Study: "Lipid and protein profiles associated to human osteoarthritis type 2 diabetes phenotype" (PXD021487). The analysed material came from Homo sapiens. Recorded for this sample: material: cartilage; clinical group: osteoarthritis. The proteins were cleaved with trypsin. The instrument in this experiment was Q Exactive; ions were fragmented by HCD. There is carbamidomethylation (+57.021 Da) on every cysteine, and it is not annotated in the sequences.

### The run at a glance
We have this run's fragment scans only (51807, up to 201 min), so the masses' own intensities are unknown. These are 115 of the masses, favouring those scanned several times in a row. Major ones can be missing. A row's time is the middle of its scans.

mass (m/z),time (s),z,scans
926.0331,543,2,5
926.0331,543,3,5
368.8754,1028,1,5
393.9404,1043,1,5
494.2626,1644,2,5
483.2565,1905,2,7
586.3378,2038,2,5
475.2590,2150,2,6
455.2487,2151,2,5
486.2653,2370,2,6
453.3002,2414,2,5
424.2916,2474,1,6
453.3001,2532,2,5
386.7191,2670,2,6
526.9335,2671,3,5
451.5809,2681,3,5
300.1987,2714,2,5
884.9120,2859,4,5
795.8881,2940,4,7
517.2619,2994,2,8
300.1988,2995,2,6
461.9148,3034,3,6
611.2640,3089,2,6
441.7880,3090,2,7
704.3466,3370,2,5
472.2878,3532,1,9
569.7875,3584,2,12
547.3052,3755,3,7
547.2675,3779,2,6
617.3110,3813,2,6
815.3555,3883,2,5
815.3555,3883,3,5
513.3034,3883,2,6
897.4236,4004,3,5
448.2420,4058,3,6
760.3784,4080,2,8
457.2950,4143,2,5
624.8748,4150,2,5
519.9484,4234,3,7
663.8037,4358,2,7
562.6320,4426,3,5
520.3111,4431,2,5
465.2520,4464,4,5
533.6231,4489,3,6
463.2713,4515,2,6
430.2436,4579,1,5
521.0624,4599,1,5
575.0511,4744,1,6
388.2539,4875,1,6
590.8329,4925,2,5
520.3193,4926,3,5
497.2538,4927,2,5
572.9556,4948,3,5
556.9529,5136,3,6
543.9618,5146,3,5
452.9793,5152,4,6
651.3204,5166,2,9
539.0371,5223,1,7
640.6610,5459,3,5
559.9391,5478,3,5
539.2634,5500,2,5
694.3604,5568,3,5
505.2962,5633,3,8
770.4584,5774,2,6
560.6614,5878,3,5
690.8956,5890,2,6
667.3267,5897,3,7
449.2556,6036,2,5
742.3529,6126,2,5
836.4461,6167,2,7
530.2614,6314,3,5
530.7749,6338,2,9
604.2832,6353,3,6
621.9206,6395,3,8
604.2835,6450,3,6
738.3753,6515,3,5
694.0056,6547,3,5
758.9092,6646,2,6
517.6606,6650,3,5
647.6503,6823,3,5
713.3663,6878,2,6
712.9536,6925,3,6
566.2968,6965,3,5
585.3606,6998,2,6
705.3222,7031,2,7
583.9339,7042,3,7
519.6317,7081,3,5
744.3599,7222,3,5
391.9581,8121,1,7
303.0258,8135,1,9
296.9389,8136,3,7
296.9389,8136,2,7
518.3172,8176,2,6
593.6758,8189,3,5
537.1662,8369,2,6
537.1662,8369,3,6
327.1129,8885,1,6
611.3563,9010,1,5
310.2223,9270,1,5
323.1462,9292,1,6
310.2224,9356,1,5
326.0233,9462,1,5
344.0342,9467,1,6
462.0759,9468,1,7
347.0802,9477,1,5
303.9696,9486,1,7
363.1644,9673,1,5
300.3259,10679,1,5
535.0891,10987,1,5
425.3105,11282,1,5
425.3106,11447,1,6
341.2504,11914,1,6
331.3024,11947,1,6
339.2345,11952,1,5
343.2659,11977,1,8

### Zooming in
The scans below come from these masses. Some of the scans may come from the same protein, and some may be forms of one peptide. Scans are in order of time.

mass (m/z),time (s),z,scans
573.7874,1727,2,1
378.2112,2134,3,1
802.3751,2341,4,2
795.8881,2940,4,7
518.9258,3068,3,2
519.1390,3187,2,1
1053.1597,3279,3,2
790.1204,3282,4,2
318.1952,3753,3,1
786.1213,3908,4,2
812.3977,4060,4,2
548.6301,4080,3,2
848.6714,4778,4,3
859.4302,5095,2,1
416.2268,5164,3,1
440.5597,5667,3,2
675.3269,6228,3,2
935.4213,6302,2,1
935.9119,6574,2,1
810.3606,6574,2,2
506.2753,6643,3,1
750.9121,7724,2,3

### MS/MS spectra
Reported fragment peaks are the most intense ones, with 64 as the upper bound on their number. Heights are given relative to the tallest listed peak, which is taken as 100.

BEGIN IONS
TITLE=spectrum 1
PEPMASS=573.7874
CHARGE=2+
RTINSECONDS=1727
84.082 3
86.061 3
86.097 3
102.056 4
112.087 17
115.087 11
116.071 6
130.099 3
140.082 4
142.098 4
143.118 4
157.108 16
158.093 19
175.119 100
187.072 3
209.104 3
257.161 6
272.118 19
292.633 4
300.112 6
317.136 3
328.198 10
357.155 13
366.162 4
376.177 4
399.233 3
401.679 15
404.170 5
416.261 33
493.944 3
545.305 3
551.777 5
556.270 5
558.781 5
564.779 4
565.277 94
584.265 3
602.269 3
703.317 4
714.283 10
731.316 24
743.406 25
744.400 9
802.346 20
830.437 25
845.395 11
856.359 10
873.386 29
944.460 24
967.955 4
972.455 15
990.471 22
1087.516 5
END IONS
Fragment annotation: 175.119 y1; 565.277 prec-NH3 2+; 416.261 y4; 873.386 b8; 743.406 y7; 830.437 y8; 731.316 b6; 944.460 a9; 990.471 y9; 802.346 b7; 158.093 y1-NH3; 112.087 imm(R-NH3); 157.108 y1-H2O; 401.679 b7 2+; 972.455 b9; 357.155 b6-H2O 2+; 845.395 a8; 328.198 y3-NH3; 856.359 b8-NH3; 714.283 b6-NH3; 257.161 y2-NH3; 300.112 b2-NH3; 404.170 b3; 564.779 prec-H2O 2+; 102.056 imm(E); 376.177 a3; 703.317 a6; 366.162 b6 2+; 292.633 b5-H2O 2+; 584.265 b5-H2O; 399.233 y4-NH3; 545.305 y5; 602.269 b5; 317.136 b2
Interpretation: RCSPTEAAVR
Estimated confidence: high

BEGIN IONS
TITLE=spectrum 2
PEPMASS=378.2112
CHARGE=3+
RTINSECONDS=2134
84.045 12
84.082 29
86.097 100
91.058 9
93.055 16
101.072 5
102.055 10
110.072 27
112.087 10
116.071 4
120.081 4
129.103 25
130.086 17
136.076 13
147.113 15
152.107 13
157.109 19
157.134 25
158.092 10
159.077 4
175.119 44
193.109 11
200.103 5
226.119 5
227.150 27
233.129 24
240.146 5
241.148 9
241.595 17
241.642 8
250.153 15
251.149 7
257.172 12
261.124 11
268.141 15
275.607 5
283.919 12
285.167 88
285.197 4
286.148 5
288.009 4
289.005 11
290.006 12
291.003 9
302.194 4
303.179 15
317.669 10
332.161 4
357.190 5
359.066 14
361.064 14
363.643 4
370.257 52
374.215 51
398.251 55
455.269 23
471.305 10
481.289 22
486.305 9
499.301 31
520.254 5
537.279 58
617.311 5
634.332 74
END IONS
Fragment annotation: 86.097 imm(L/I); 285.167 b2; 634.332 y5; 537.279 y4; 398.251 b3; 370.257 a3; 374.215 y3; 175.119 y1; 499.301 b4; 233.129 PY-CO internal; 481.289 b4-H2O; 157.109 y1-H2O; 250.153 b4 2+; 268.141 b2-NH3; 303.179 y2; 136.076 imm(Y); 257.172 a2; 84.045 imm(Q-NH3); 261.124 PY internal; 112.087 imm(R-NH3); 471.305 a4; 158.092 y1-NH3; 317.669 y5 2+; 241.148 b4-H2O 2+; 241.642 b4-NH3 2+; 357.190 y3-NH3; 520.254 y4-NH3; 101.072 imm(Q); 617.311 y5-NH3; 286.148 y2-NH3; 200.103 AQ internal; 332.161 PYA internal
Interpretation: RQLTPYAQR
Estimated confidence: high

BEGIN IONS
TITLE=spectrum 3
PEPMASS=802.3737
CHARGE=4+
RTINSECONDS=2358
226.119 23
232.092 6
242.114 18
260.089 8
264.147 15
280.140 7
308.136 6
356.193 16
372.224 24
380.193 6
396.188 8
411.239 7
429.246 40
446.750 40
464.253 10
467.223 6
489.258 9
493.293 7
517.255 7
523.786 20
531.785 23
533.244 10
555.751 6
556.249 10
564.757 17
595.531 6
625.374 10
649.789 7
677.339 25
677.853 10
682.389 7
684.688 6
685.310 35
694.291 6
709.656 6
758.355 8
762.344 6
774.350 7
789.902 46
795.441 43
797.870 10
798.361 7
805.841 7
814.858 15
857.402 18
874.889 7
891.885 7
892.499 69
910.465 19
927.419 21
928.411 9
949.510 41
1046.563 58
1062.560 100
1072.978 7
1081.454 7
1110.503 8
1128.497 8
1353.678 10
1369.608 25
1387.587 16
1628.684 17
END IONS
Fragment annotation: 1062.560 y12; 892.499 y10; 789.902 y18 2+; 795.441 y9; 949.510 y11; 446.750 y10 2+; 429.246 y5; 677.339 y15 2+; 372.224 y4; 531.785 y12 2+; 226.119 GAP internal; 927.419 b21 2+; 910.465 y21 2+; 242.114 P(+15.99)GA internal; 1628.684 b18; 1387.587 b15; 356.193 P(+15.99)GGK internal; 814.858 b18 2+; 464.253 PP(+15.99)GPV internal; 1353.678 y15; 797.870 prec-H2O 4+; 556.249 b12-H2O 2+; 625.374 y7; 260.089 b3; 396.188 P(+15.99)GAPG internal; 1072.978 b24 2+; 682.389 y8; 805.841 b18-H2O 2+; 517.255 PGAPGH internal; 891.885 b20 2+; 694.291 b15 2+; 308.136 b7 2+; 380.193 PGAPG internal; 467.223 P(+15.99)GAPGA internal; 232.092 a3
Interpretation: DGSP(+15.99)GGKGDRGENGSP(+15.99)GAPGAPGHP(+15.99)GPP(+15.99)GPVGPAGK
Estimated confidence: very low
Also possible: DGSP(+15.99)GGKGDRGENGSP(+15.99)GAPGAP(+15.99)GHPGPP(+15.99)GPVGPAGK (very low)

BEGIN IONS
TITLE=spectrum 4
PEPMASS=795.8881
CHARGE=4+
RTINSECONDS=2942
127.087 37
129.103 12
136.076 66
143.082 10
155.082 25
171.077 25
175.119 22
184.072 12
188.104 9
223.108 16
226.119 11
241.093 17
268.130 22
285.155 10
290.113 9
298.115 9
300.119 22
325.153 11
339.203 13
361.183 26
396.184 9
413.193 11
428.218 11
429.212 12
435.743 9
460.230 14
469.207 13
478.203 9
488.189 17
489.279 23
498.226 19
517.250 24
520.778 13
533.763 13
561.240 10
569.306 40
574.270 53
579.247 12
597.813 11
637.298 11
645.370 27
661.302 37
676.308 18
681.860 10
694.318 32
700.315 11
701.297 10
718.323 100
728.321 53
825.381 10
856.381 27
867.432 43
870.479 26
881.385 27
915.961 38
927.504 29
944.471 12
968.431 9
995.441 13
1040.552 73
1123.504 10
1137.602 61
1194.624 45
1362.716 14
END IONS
Fragment annotation: 1040.552 y10; 1137.602 y11; 1194.624 y12; 867.432 y19 2+; 569.306 y11 2+; 915.961 y20 2+; 927.504 y9; 645.370 y6; 856.381 b10; 361.183 y3; 870.479 y8; 489.279 y4; 300.119 P(+15.99)GE internal; 268.130 GPP(+15.99) internal; 175.119 y1; 1362.716 y14; 520.778 y10 2+; 469.207 PP(+15.99)GGSG internal; 944.471 y21 2+; 428.218 P(+15.99)GEK internal; 226.119 AGP internal; 597.813 y12 2+; 325.153 GGPP(+15.99) internal; 285.155 QGV internal; 1123.504 b13; 681.860 y14 2+; 435.743 y8 2+
Interpretation: GAP(+15.99)GEKGEGGPP(+15.99)GVAGPP(+15.99)GGSGPAGPP(+15.99)GPQGVKGER
Estimated confidence: very low

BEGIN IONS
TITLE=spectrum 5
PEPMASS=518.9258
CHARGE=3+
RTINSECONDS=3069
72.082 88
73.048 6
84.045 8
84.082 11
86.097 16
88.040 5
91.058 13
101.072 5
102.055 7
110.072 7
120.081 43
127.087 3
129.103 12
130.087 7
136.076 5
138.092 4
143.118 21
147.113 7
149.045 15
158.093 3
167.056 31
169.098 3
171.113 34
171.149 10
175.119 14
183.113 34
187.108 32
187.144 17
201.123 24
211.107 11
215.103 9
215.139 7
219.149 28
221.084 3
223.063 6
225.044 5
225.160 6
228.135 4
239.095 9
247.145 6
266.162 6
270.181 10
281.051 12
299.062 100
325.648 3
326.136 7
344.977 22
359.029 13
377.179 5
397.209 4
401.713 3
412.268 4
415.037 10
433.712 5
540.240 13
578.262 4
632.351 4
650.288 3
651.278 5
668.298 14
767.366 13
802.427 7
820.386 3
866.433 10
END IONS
Fragment annotation: 72.082 imm(V); 120.081 imm(F); 201.123 a2; 129.103 y1-H2O; 211.107 b2-H2O; 84.082 imm(K-NH3); 84.045 imm(E-H2O); 102.055 a1; 110.072 imm(H); 326.136 b3-H2O; 130.087 y1-NH3; 147.113 y1; 433.712 y7 2+; 88.040 imm(D); 136.076 imm(Y); 412.268 y3; 632.351 y5; 401.713 y7-CH4SO 2+
Interpretation: EVDVFVSM(+15.99)GYHKK
Estimated confidence: fairly high
Looks chimeric with: VAVVQYSDR (2+, m/z 518.78): 171.113 b2; 175.119 y1; 270.181 b3; 377.179 y3; 540.240 y4; 668.298 y5; 767.366 y6; 866.433 y7

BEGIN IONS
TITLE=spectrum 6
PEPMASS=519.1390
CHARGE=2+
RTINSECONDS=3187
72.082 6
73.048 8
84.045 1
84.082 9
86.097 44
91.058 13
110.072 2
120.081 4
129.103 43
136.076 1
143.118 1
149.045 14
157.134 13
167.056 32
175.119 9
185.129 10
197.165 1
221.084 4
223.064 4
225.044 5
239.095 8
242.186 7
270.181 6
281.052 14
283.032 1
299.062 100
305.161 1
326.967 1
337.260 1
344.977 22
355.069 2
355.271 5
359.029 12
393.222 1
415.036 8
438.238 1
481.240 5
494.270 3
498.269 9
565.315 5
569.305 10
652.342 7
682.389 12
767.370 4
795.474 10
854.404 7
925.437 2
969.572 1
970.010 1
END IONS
Fragment annotation: -
Interpretation: none found
Seems to contain ions of: IKIIAPPER (2+, m/z 518.83): 175.119 y1; 242.186 b2; 355.271 b3; 498.269 y4; 569.305 y5; 682.389 y6; 795.474 y7

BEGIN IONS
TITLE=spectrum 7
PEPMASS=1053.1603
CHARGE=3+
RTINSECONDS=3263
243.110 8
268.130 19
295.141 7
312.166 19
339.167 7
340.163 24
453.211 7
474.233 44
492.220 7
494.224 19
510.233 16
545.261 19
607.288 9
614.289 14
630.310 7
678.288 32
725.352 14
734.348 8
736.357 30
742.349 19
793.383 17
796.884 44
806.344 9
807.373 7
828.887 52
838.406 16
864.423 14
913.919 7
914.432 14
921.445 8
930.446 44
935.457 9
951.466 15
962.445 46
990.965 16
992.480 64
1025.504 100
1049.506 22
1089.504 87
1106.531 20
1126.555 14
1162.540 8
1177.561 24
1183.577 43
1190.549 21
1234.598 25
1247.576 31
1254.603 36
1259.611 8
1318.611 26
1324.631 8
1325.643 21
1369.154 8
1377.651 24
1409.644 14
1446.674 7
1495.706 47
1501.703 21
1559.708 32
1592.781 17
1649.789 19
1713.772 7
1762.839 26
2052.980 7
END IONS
Fragment annotation: 1025.504 y10-CH4SO; 1089.504 y10; 828.887 y17 2+; 962.445 y20 2+; 474.233 y4; 930.446 y20-CH4SO 2+; 1183.577 y12-CH4SO; 1559.708 y16; 678.288 y6; 1247.576 y12; 1762.839 y19-CH4SO; 1318.611 y13; 1234.598 b16; 1177.561 b15; 340.163 b5; 1190.549 y11; 1501.703 b19; 1325.643 y14-CH4SO; 1106.531 b14; 742.349 b19-H2O 2+; 494.224 PP(+15.99)GPE internal; 1649.789 y18-CH4SO; 268.130 GPP(+15.99) internal; 545.261 y10 2+; 312.166 a5; 1592.781 y17-CH4SO; 510.233 b7; 990.965 y21 2+; 1409.644 y31 2+; 614.289 y6-CH4SO; 1126.555 y11-CH4SO; 607.288 b8; 806.344 y7; 243.110 b4; 1324.631 y29 2+; 913.919 y19 2+; 1713.772 y18; 453.211 b6; 492.220 b7-H2O; 1446.674 y15; 339.167 AGPP(+15.99) internal
Interpretation: GGAGPP(+15.99)GPEGGKGAAGPP(+15.99)GPP(+15.99)GAAGTP(+15.99)GLQGM(+15.99)P(+15.99)GER
Estimated confidence: medium

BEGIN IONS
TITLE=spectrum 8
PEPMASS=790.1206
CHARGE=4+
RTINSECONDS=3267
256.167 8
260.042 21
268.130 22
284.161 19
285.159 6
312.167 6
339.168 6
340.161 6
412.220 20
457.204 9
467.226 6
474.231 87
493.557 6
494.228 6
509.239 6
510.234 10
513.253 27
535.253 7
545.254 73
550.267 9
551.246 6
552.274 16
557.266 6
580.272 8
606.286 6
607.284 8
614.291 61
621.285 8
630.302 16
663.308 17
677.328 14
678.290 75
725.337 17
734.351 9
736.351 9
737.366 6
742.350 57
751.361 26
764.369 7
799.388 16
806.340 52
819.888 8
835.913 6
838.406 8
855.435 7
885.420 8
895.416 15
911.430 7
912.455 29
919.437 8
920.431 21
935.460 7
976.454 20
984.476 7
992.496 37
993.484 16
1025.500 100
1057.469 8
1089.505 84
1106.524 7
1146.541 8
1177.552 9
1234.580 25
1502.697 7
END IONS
Fragment annotation: 1025.500 y10-CH4SO; 474.231 y4; 1089.505 y10; 678.290 y6; 545.254 y10 2+; 614.291 y6-CH4SO; 742.350 b19-H2O 2+; 806.340 y7; 912.455 y9-CH4SO; 513.253 y10-CH4SO 2+; 751.361 b19 2+; 1234.580 b16; 268.130 GPP(+15.99) internal; 920.431 b23 2+; 976.454 y9; 412.220 P(+15.99)GLQ internal; 284.161 P(+15.99)GL internal; 510.234 b7; 1177.552 b15; 457.204 y4-NH3; 580.272 b15-H2O 2+; 819.888 y17-H2O 2+; 919.437 y8; 607.284 b8; 535.253 PP(+15.99)GP(+15.99)PG internal; 984.476 b25 2+; 911.430 b23-H2O 2+; 1106.524 b14; 855.435 y8-CH4SO; 339.168 AGPP(+15.99) internal; 467.226 P(+15.99)PGAAG internal; 509.239 b13-H2O 2+; 551.246 PP(+15.99)GPEG internal; 312.167 a5; 494.228 PP(+15.99)GPE internal; 340.161 b5; 557.266 y5-CH4SO
Interpretation: GGAGPP(+15.99)GPEGGKGAAGPP(+15.99)GP(+15.99)PGAAGTP(+15.99)GLQGM(+15.99)P(+15.99)GER
Estimated confidence: very low
Also possible: GGAGPP(+15.99)GPEGGKGAAGP(+15.99)PGPP(+15.99)GAAGTP(+15.99)GLQGM(+15.99)P(+15.99)GER (very low)

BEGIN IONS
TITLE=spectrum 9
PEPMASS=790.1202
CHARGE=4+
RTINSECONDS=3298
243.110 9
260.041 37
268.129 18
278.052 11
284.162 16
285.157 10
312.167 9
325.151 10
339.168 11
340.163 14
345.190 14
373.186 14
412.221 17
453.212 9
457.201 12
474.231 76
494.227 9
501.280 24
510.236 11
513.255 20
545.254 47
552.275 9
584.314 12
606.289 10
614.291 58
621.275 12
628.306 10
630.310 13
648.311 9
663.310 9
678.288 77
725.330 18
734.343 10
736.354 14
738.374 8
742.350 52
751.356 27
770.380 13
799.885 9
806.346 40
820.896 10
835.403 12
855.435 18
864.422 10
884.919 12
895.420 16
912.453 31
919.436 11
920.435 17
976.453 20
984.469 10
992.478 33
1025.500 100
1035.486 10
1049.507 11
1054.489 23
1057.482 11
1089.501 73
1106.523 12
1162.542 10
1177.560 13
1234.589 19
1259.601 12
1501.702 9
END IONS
Fragment annotation: 1025.500 y10-CH4SO; 678.288 y6; 474.231 y4; 1089.501 y10; 614.291 y6-CH4SO; 742.350 b19-H2O 2+; 545.254 y10 2+; 806.346 y7; 912.453 y9-CH4SO; 751.356 b19 2+; 976.453 y9; 513.255 y10-CH4SO 2+; 1234.589 b16; 855.435 y8-CH4SO; 268.129 GPP(+15.99) internal; 412.221 P(+15.99)GLQ internal; 920.435 b23 2+; 284.162 P(+15.99)GL internal; 340.163 b5; 1177.560 b15; 457.201 y4-NH3; 1106.523 b14; 884.919 b22 2+; 339.168 AGPP(+15.99) internal; 919.436 y8; 510.236 b7; 1035.486 b13; 325.151 GPP(+15.99)G internal; 984.469 b25 2+; 243.110 b4; 453.212 b6; 312.167 a5; 494.227 PP(+15.99)GPE internal; 1501.702 b19; 799.885 b20 2+
Interpretation: GGAGPP(+15.99)GPEGGKGAAGPP(+15.99)GPP(+15.99)GAAGTP(+15.99)GLQGM(+15.99)P(+15.99)GER
Estimated confidence: medium

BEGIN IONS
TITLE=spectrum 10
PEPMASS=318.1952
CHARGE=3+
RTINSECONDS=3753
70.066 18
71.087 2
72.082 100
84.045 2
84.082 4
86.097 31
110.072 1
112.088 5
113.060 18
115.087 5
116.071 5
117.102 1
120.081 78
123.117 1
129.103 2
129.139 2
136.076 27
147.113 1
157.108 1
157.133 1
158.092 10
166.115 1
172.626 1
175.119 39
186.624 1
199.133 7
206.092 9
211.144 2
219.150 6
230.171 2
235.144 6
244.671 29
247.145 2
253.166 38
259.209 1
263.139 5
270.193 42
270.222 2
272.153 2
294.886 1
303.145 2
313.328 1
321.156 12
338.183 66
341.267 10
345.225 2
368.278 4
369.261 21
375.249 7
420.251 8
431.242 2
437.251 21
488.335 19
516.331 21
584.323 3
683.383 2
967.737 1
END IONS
Fragment annotation: 72.082 imm(V); 120.081 imm(F); 338.183 y2; 270.193 b2; 175.119 y1; 253.166 b2-NH3; 86.097 imm(L/I); 136.076 imm(Y); 369.261 b3; 437.251 y3; 516.331 b4; 488.335 a4; 321.156 y2-NH3; 158.092 y1-NH3; 341.267 a3; 420.251 y6 2+; 219.150 VF-CO internal; 235.144 VY-CO internal; 112.088 imm(R-NH3); 263.139 VY internal; 584.323 y4; 247.145 VF internal; 683.383 y5; 157.108 y1-H2O
Interpretation: LRVFVYR
Estimated confidence: high

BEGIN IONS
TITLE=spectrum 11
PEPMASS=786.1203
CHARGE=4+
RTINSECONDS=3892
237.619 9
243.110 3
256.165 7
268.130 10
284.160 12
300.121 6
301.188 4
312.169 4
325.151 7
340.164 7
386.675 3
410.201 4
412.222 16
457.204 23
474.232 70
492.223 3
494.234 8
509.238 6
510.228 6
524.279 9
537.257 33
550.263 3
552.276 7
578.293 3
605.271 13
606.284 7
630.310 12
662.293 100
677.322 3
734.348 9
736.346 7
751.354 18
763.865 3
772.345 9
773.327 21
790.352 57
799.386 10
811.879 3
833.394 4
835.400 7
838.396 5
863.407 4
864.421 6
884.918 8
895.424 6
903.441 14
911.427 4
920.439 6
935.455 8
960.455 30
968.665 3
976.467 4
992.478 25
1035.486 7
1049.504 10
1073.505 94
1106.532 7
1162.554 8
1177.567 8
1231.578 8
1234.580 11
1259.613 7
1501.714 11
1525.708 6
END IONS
Fragment annotation: 662.293 y6; 1073.505 y10; 474.232 y4; 790.352 y7; 537.257 y10 2+; 960.455 y9; 457.204 y4-NH3; 773.327 y7-NH3; 751.354 b19 2+; 412.222 P(+15.99)GLQ internal; 903.441 y8; 605.271 y5; 284.160 P(+15.99)GL internal; 1234.580 b16; 1501.714 b19; 268.130 GPP(+15.99) internal; 237.619 y4 2+; 772.345 y7-H2O; 1177.567 b15; 884.918 b22 2+; 1231.578 y12; 1106.532 b14; 340.164 b5; 1035.486 b13; 325.151 GPP(+15.99)G internal; 510.228 b7; 920.439 b23 2+; 1525.708 y16-H2O; 300.121 P(+15.99)GE internal; 509.238 b13-H2O 2+; 911.427 b23-H2O 2+; 410.201 PP(+15.99)GAA internal; 312.169 a5; 492.223 b7-H2O; 243.110 b4; 386.675 y7-H2O 2+; 811.879 y17-H2O 2+
Interpretation: GGAGPP(+15.99)GPEGGKGAAGPP(+15.99)GPP(+15.99)GAAGTP(+15.99)GLQGMP(+15.99)GER
Estimated confidence: medium

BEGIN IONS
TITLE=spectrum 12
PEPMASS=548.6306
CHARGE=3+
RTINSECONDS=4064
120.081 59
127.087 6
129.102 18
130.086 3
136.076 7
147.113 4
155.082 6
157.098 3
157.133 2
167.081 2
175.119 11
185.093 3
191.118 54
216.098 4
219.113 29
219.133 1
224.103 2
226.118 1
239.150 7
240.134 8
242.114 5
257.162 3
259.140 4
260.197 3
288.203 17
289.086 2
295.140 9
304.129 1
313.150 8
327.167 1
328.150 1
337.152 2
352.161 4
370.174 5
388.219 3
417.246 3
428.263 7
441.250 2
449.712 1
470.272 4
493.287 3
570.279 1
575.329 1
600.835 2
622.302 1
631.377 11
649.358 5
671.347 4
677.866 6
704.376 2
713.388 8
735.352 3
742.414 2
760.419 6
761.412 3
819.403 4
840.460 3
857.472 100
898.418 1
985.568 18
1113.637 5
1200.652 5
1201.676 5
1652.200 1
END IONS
Fragment annotation: 857.472 y7; 120.081 imm(F); 191.118 a2; 219.113 b2; 985.568 y8; 288.203 y2; 175.119 y1; 631.377 y5; 295.140 PSQ-H2O internal; 713.388 y13 2+; 313.150 PSQ internal; 760.419 y6; 677.866 y12 2+; 155.082 GP internal; 127.087 GP-CO internal; 370.174 GPSQ internal; 242.114 GPS internal; 1200.652 y10; 649.358 y11 2+; 216.098 SQ internal; 493.287 y8 2+; 417.246 y3; 157.098 PS-CO internal; 185.093 PS internal; 257.162 QK internal; 224.103 GPS-H2O internal; 167.081 PS-H2O internal; 742.414 y6-H2O; 600.835 y10 2+; 226.118 AGP internal; 328.150 PET internal; 570.279 PETIE internal
Interpretation: AFAGPSQKPETIELR
Estimated confidence: high

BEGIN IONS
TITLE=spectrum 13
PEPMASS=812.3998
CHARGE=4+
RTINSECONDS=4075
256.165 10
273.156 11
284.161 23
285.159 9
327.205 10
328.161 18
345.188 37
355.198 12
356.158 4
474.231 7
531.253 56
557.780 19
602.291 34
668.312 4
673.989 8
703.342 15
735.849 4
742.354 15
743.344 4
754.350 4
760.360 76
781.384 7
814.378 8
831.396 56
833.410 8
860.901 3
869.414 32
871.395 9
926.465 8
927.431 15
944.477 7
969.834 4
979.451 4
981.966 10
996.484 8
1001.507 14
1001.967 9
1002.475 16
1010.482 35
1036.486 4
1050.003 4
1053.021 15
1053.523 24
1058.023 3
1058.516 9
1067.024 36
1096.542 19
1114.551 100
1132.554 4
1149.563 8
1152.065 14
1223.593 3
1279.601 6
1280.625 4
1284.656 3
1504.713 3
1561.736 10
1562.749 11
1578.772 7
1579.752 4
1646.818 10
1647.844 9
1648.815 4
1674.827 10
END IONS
Fragment annotation: 1114.551 y12; 760.360 y8; 531.253 y5; 831.396 y9; 345.188 y3; 1067.024 b23 2+; 1010.482 b22 2+; 602.291 y6; 869.414 b19 2+; 284.161 GLP(+15.99) internal; 1096.542 y12-H2O; 557.780 y12 2+; 328.161 y3-NH3; 1002.475 b22-NH3 2+ 13C; 742.354 y8-H2O; 703.342 y7; 1001.507 y11; 1152.065 b25 2+; 355.198 P(+15.99)GLA internal; 273.156 SGK internal; 981.966 b21 2+; 871.395 b10; 1001.967 b22-NH3 2+; 1058.516 b23-NH3 2+; 285.159 NGL internal; 926.465 y10-H2O; 814.378 b9; 673.989 b22 3+; 944.477 y10; 474.231 y4; 743.344 y8-NH3; 735.849 b16 2+; 356.158 P(+15.99)GAN internal; 860.901 b19-NH3 2+; 1284.656 y14; 1058.023 b23-H2O 2+
Interpretation: GESGKP(+15.99)GANGLSGERGPP(+15.99)GPQGLP(+15.99)GLAGTAGEP(+15.99)GR
Estimated confidence: very low

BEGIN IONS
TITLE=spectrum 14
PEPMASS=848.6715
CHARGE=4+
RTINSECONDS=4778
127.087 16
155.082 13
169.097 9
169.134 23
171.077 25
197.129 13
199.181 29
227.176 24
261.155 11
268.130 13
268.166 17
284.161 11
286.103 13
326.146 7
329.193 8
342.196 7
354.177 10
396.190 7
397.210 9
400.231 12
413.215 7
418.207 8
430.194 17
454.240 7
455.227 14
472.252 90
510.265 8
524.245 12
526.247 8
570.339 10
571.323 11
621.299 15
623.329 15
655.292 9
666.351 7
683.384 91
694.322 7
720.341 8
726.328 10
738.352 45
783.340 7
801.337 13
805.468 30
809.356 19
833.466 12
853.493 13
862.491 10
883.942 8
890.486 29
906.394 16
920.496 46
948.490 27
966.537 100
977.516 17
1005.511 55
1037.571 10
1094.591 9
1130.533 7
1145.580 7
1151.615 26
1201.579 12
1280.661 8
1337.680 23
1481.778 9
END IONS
Fragment annotation: 966.537 y10; 683.384 y7; 1005.511 b11; 920.496 a10; 738.352 b8; 948.490 b10; 1151.615 y13; 1337.680 y15; 268.166 GPI internal; 430.194 DKGE internal; 977.516 a11; 853.493 y9; 268.130 P(+15.99)GP internal; 286.103 P(+15.99)GD internal; 400.231 y4; 524.245 P(+15.99)GPAGQ internal; 284.161 IGP(+15.99) internal; 354.177 PAGQ internal; 1037.571 y11; 570.339 y6; 397.210 IGP(+15.99)P(+15.99) internal; 1094.591 y12; 1280.661 y14; 418.207 b9 2+; 720.341 b8-H2O; 329.193 y3; 342.196 y7 2+; 396.190 P(+15.99)GPAG internal; 666.351 y7-NH3
Interpretation: DGPRGPTGPIGP(+15.99)P(+15.99)GPAGQP(+15.99)GDKGEGGAP(+15.99)GLP(+15.99)GIAGPR
Estimated confidence: very low
Also possible: DGPRGPTGPIGPP(+15.99)GP(+15.99)AGQP(+15.99)GDKGEGGAP(+15.99)GLP(+15.99)GIAGPR (very low)

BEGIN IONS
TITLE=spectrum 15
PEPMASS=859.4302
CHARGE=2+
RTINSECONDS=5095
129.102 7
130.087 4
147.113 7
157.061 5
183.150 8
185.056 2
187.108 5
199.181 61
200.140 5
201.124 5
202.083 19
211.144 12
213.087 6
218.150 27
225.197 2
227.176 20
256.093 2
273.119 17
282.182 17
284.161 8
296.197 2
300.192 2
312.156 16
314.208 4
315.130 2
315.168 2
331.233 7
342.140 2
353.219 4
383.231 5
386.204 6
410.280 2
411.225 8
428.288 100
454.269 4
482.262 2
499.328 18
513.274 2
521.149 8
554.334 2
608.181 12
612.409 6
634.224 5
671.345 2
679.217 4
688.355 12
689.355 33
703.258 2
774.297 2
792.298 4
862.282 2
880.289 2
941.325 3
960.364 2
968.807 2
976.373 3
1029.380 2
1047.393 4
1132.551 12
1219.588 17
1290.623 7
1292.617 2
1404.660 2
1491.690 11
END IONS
Fragment annotation: -
Interpretation: no peptide assigned

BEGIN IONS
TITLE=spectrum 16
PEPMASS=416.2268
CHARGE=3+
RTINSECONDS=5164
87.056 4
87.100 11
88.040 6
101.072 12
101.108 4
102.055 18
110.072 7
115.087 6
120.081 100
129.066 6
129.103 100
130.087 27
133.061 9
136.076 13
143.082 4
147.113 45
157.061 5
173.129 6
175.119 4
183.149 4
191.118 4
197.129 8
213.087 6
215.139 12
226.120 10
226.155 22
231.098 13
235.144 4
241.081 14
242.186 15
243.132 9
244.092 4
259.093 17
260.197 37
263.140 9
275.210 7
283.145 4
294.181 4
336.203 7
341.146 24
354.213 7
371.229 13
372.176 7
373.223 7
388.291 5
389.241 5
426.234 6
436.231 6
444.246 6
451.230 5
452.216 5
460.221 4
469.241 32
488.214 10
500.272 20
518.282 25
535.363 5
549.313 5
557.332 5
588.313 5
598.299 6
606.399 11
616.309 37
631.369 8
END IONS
Fragment annotation: 120.081 imm(F); 129.103 y1-H2O; 147.113 y1; 260.197 y2; 616.309 b5; 469.241 b4; 130.087 y1-NH3; 518.282 y4; 341.146 PQD internal; 226.155 b2; 500.272 y4-H2O; 102.055 imm(E); 259.093 EE internal; 242.186 y2-H2O; 241.081 EE-H2O internal; 371.229 y3-H2O; 231.098 EE-CO internal; 101.072 imm(Q); 215.139 LE-CO internal; 226.120 b4-H2O 2+; 488.214 PQDF internal; 243.132 LE internal; 631.369 y5; 372.176 LEE internal; 354.213 b3; 336.203 b3-H2O; 598.299 b5-H2O; 88.040 imm(D); 451.230 b4-H2O; 452.216 b4-NH3; 588.313 a5; 389.241 y3; 101.108 a1; 244.092 QD internal
Interpretation: KPQDFLEELK
Estimated confidence: high
Looks chimeric with: KVESLQEEIAFLKK (4+, m/z 416.24): 275.210 y2; 388.291 y3; 444.246 b4; 535.363 y4; 557.332 b5; 606.399 y5

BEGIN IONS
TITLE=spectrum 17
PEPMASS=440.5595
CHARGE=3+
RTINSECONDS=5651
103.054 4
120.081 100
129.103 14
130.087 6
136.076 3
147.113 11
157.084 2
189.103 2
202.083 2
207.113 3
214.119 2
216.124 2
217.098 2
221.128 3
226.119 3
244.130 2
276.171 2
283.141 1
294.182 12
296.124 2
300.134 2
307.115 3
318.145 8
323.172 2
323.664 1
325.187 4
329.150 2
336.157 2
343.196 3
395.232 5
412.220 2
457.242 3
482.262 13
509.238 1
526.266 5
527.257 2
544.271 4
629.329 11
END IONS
Fragment annotation: 120.081 imm(F); 129.103 y1-H2O; 482.262 y4; 294.182 y2; 629.329 y5; 147.113 y1; 318.145 FST-H2O internal; 130.087 y1-NH3; 395.232 y3; 526.266 b5-H2O; 544.271 b5; 325.187 b3-H2O; 457.242 b4; 226.119 b2-H2O; 343.196 b3; 244.130 b2; 276.171 y2-H2O; 214.119 VN internal; 202.083 NS internal; 336.157 FST internal
Interpretation: DKVNSFFSTFK
Estimated confidence: high

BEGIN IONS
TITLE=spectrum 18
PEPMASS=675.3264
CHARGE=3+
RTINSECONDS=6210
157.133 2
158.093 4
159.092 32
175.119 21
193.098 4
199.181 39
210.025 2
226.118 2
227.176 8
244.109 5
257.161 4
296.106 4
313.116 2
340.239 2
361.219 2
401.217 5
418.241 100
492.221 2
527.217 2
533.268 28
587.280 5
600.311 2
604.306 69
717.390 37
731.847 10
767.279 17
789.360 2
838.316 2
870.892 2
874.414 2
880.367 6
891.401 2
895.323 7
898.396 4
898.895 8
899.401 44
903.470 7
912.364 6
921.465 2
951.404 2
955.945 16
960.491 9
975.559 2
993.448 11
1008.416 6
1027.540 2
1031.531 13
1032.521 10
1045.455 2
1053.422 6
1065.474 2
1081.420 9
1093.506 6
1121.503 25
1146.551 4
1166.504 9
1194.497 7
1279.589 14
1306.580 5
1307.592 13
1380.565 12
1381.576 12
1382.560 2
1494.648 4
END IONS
Fragment annotation: 418.241 y4; 604.306 y6; 899.401 y16 2+; 199.181 a2; 717.390 y7; 159.092 imm(W); 533.268 y5; 1121.503 b10; 175.119 y1; 955.945 y17 2+; 1279.589 a11; 1307.592 b11; 1031.531 y10; 993.448 b8; 731.847 y13 2+; 960.491 y9; 227.176 b2; 903.470 y8; 1093.506 a10; 587.280 y6-NH3; 401.217 y4-NH3; 1306.580 y12; 244.109 GW internal; 158.093 y1-NH3; 257.161 y2-NH3; 1146.551 y11; 492.221 GYDR internal; 361.219 y3; 789.360 y14 2+; 870.892 y15 2+
Interpretation: ILGYDRCDAGWLADGSVR
Estimated confidence: high

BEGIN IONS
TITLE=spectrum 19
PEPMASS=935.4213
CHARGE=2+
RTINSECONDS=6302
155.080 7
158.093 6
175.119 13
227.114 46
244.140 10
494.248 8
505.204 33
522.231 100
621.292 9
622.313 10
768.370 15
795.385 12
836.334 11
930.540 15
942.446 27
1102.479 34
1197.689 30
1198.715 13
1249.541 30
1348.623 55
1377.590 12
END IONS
Fragment annotation: 522.231 b4; 1348.623 y11; 227.114 b2-NH3; 1102.479 y9; 505.204 b4-NH3; 1249.541 y10; 942.446 y8; 768.370 b6; 175.119 y1; 795.385 y7; 1377.590 b11; 244.140 b2; 621.292 b5; 158.093 y1-NH3
Interpretation: SRYDVFCFTSNFNGR
Estimated confidence: high

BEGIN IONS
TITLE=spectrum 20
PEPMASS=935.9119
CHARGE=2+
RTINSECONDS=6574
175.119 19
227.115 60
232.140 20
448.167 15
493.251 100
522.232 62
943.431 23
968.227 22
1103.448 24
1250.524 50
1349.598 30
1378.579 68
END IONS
Against scan 19, the neutral mass is about 0.98 Da heavier. Shared peaks include scan 19's b4 and y1. Shifted by that mass: scan 19's b11 to 1378.579, y8 to 943.431, y9 to 1103.448, y10 to 1250.524, y11 to 1349.598.
Fragment annotation: 493.251 y4; 1378.579 b11; 522.232 b4; 227.115 b2-NH3; 1250.524 y10; 1349.598 y11; 1103.448 y9; 943.431 y8; 232.140 y2; 175.119 y1
Interpretation: SRYDVFCFTSN(+0.98)FNGR
Estimated confidence: high

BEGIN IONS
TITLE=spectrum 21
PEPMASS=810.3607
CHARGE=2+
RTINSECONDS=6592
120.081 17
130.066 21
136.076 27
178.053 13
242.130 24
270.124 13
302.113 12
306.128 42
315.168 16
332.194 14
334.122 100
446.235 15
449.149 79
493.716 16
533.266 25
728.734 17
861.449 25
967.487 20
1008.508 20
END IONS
Fragment annotation: 334.122 b2; 449.149 b3; 306.128 a2; 136.076 imm(Y); 533.266 y5; 861.449 y8; 1008.508 y9; 120.081 imm(F); 315.168 y3-NH3; 446.235 y4; 332.194 y3; 270.124 b2-CH4SO; 302.113 WD internal
Interpretation: M(+15.99)WDYFSQLSNNAK
Estimated confidence: fairly high
Also possible: MW(+15.99)DYFSQLSNNAK (very low)

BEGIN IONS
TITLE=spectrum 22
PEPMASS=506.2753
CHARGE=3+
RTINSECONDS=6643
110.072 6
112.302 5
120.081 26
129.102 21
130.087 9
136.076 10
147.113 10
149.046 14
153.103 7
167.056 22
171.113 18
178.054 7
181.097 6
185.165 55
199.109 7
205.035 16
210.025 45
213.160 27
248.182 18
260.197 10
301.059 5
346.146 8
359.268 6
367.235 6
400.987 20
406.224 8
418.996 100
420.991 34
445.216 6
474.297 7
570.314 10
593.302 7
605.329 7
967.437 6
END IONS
Fragment annotation: 185.165 a2; 213.160 b2; 129.102 y1-H2O; 147.113 y1; 260.197 y2; 130.087 y1-NH3; 346.146 VMD internal; 605.329 y5; 593.302 y11-H2O 2+; 474.297 y4; 359.268 y3
Interpretation: VLTPPM(+15.99)GTVMDVLK
Estimated confidence: medium
Also possible: VLTPPMGTVM(+15.99)DVLK (very low)

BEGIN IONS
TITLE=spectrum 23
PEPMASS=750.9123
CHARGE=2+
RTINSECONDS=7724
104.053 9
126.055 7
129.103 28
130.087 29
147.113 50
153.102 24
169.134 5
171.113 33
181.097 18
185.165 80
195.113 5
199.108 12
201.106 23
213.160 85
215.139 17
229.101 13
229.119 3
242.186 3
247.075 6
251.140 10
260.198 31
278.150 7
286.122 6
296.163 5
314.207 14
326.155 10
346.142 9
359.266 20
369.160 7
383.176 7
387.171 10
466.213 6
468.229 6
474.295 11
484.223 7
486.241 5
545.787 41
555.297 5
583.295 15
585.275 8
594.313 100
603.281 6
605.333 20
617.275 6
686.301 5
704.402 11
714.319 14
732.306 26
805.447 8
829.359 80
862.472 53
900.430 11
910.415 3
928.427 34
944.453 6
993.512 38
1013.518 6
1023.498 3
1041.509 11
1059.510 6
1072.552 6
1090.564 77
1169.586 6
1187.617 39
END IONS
Fragment annotation: 594.313 y11 2+; 213.160 b2; 185.165 a2; 1090.564 y10; 862.472 y8; 147.113 y1; 545.787 y10 2+; 1187.617 y11; 993.512 y9; 171.113 TP-CO internal; 260.198 y2; 130.087 y1-NH3; 129.103 y1-H2O; 201.106 PM-CO internal; 359.266 y3; 605.333 y5; 181.097 TP-H2O internal; 215.139 LT internal; 583.295 PPMGTV internal; 314.207 b3; 229.101 PM internal; 199.108 TP internal; 704.402 y6; 474.295 y4; 326.155 PPM internal; 387.171 PMGT internal; 104.053 imm(M); 346.142 VMD internal; 805.447 y7; 484.223 PPMGT internal; 278.150 TPP-H2O internal; 383.176 PPMG internal; 247.075 MD internal; 1072.552 y10-H2O; 286.122 PMG internal; 195.113 PP internal; 486.241 PMGTV internal; 296.163 TPP internal; 242.186 y2-H2O
Interpretation: VLTPPMGTVMDVLK
Estimated confidence: high

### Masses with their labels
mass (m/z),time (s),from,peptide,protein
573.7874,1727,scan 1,RCSPTEAAVR,HAPLN1
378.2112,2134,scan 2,RQLTPYAQR,APOA4
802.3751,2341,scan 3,DGSP(+15.99)GGKGDRGENGSP(+15.99)GAPGAPGHP(+15.99)GPP(+15.99)GPVGPAGK (only a guess),"COL3A1, if the peptide is right"
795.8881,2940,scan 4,GAP(+15.99)GEKGEGGPP(+15.99)GVAGPP(+15.99)GGSGPAGPP(+15.99)GPQGVKGER (only a guess),"COL3A1, if the peptide is right"
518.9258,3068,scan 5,EVDVFVSM(+15.99)GYHKK,HAPLN1
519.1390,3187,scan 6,unassigned,-
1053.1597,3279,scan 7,GGAGPP(+15.99)GPEGGKGAAGPP(+15.99)GPP(+15.99)GAAGTP(+15.99)GLQGM(+15.99)P(+15.99)GER (uncertain),"COL3A1, if the peptide is right"
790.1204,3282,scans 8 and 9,GGAGPP(+15.99)GPEGGKGAAGPP(+15.99)GPP(+15.99)GAAGTP(+15.99)GLQGM(+15.99)P(+15.99)GER (uncertain),"COL3A1, if the peptide is right"
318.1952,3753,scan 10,LRVFVYR,TGFBI (or a close relative)
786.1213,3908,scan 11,GGAGPP(+15.99)GPEGGKGAAGPP(+15.99)GPP(+15.99)GAAGTP(+15.99)GLQGMP(+15.99)GER (uncertain),"COL3A1, if the peptide is right"
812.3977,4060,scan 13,GESGKP(+15.99)GANGLSGERGPP(+15.99)GPQGLP(+15.99)GLAGTAGEP(+15.99)GR (only a guess),"COL3A1, if the peptide is right"
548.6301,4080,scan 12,AFAGPSQKPETIELR,THBS4
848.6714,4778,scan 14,DGPRGPTGPIGP(+15.99)P(+15.99)GPAGQP(+15.99)GDKGEGGAP(+15.99)GLP(+15.99)GIAGPR (only a guess),"COL3A1, if the peptide is right"
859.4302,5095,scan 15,unassigned,-
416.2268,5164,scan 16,KPQDFLEELK,THBS4
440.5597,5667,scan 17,DKVNSFFSTFK,APOA4
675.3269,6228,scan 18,ILGYDRCDAGWLADGSVR,HAPLN1
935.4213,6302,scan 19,SRYDVFCFTSNFNGR,HAPLN1
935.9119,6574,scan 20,SRYDVFCFTSN(+0.98)FNGR,HAPLN1
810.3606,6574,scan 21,M(+15.99)WDYFSQLSNNAK (site uncertain),APOA4
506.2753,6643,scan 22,VLTPPM(+15.99)GTVMDVLK (site uncertain),TGFBI
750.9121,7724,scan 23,VLTPPMGTVMDVLK,TGFBI

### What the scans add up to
- Scans 1, 5, 18, 19 and 20: 4 peptides of Hyaluronan and proteoglycan link protein 1 (HAPLN1, P10915). These scans cover residues 91-103, 246-260, 298-315 and 324-333 of its 354 residues.
- Scans 2, 17 and 21: 3 peptides of Apolipoprotein A-IV (APOA4, P06727). These scans cover residues 31-43, 155-163 and 349-359 of its 396 residues.
- Scans 10, 22 and 23: 2 peptides of Transforming growth factor-beta-induced protein ig-h3 (TGFBI, Q15582). These scans cover residues 463-469 and 497-510 of its 683 residues. 1 of the peptides could also come from a close relative.
- Scans 12 and 16: 2 peptides of Thrombospondin-4 (THBS4, P35443). These scans cover residues 159-173 and 178-187 of its 961 residues.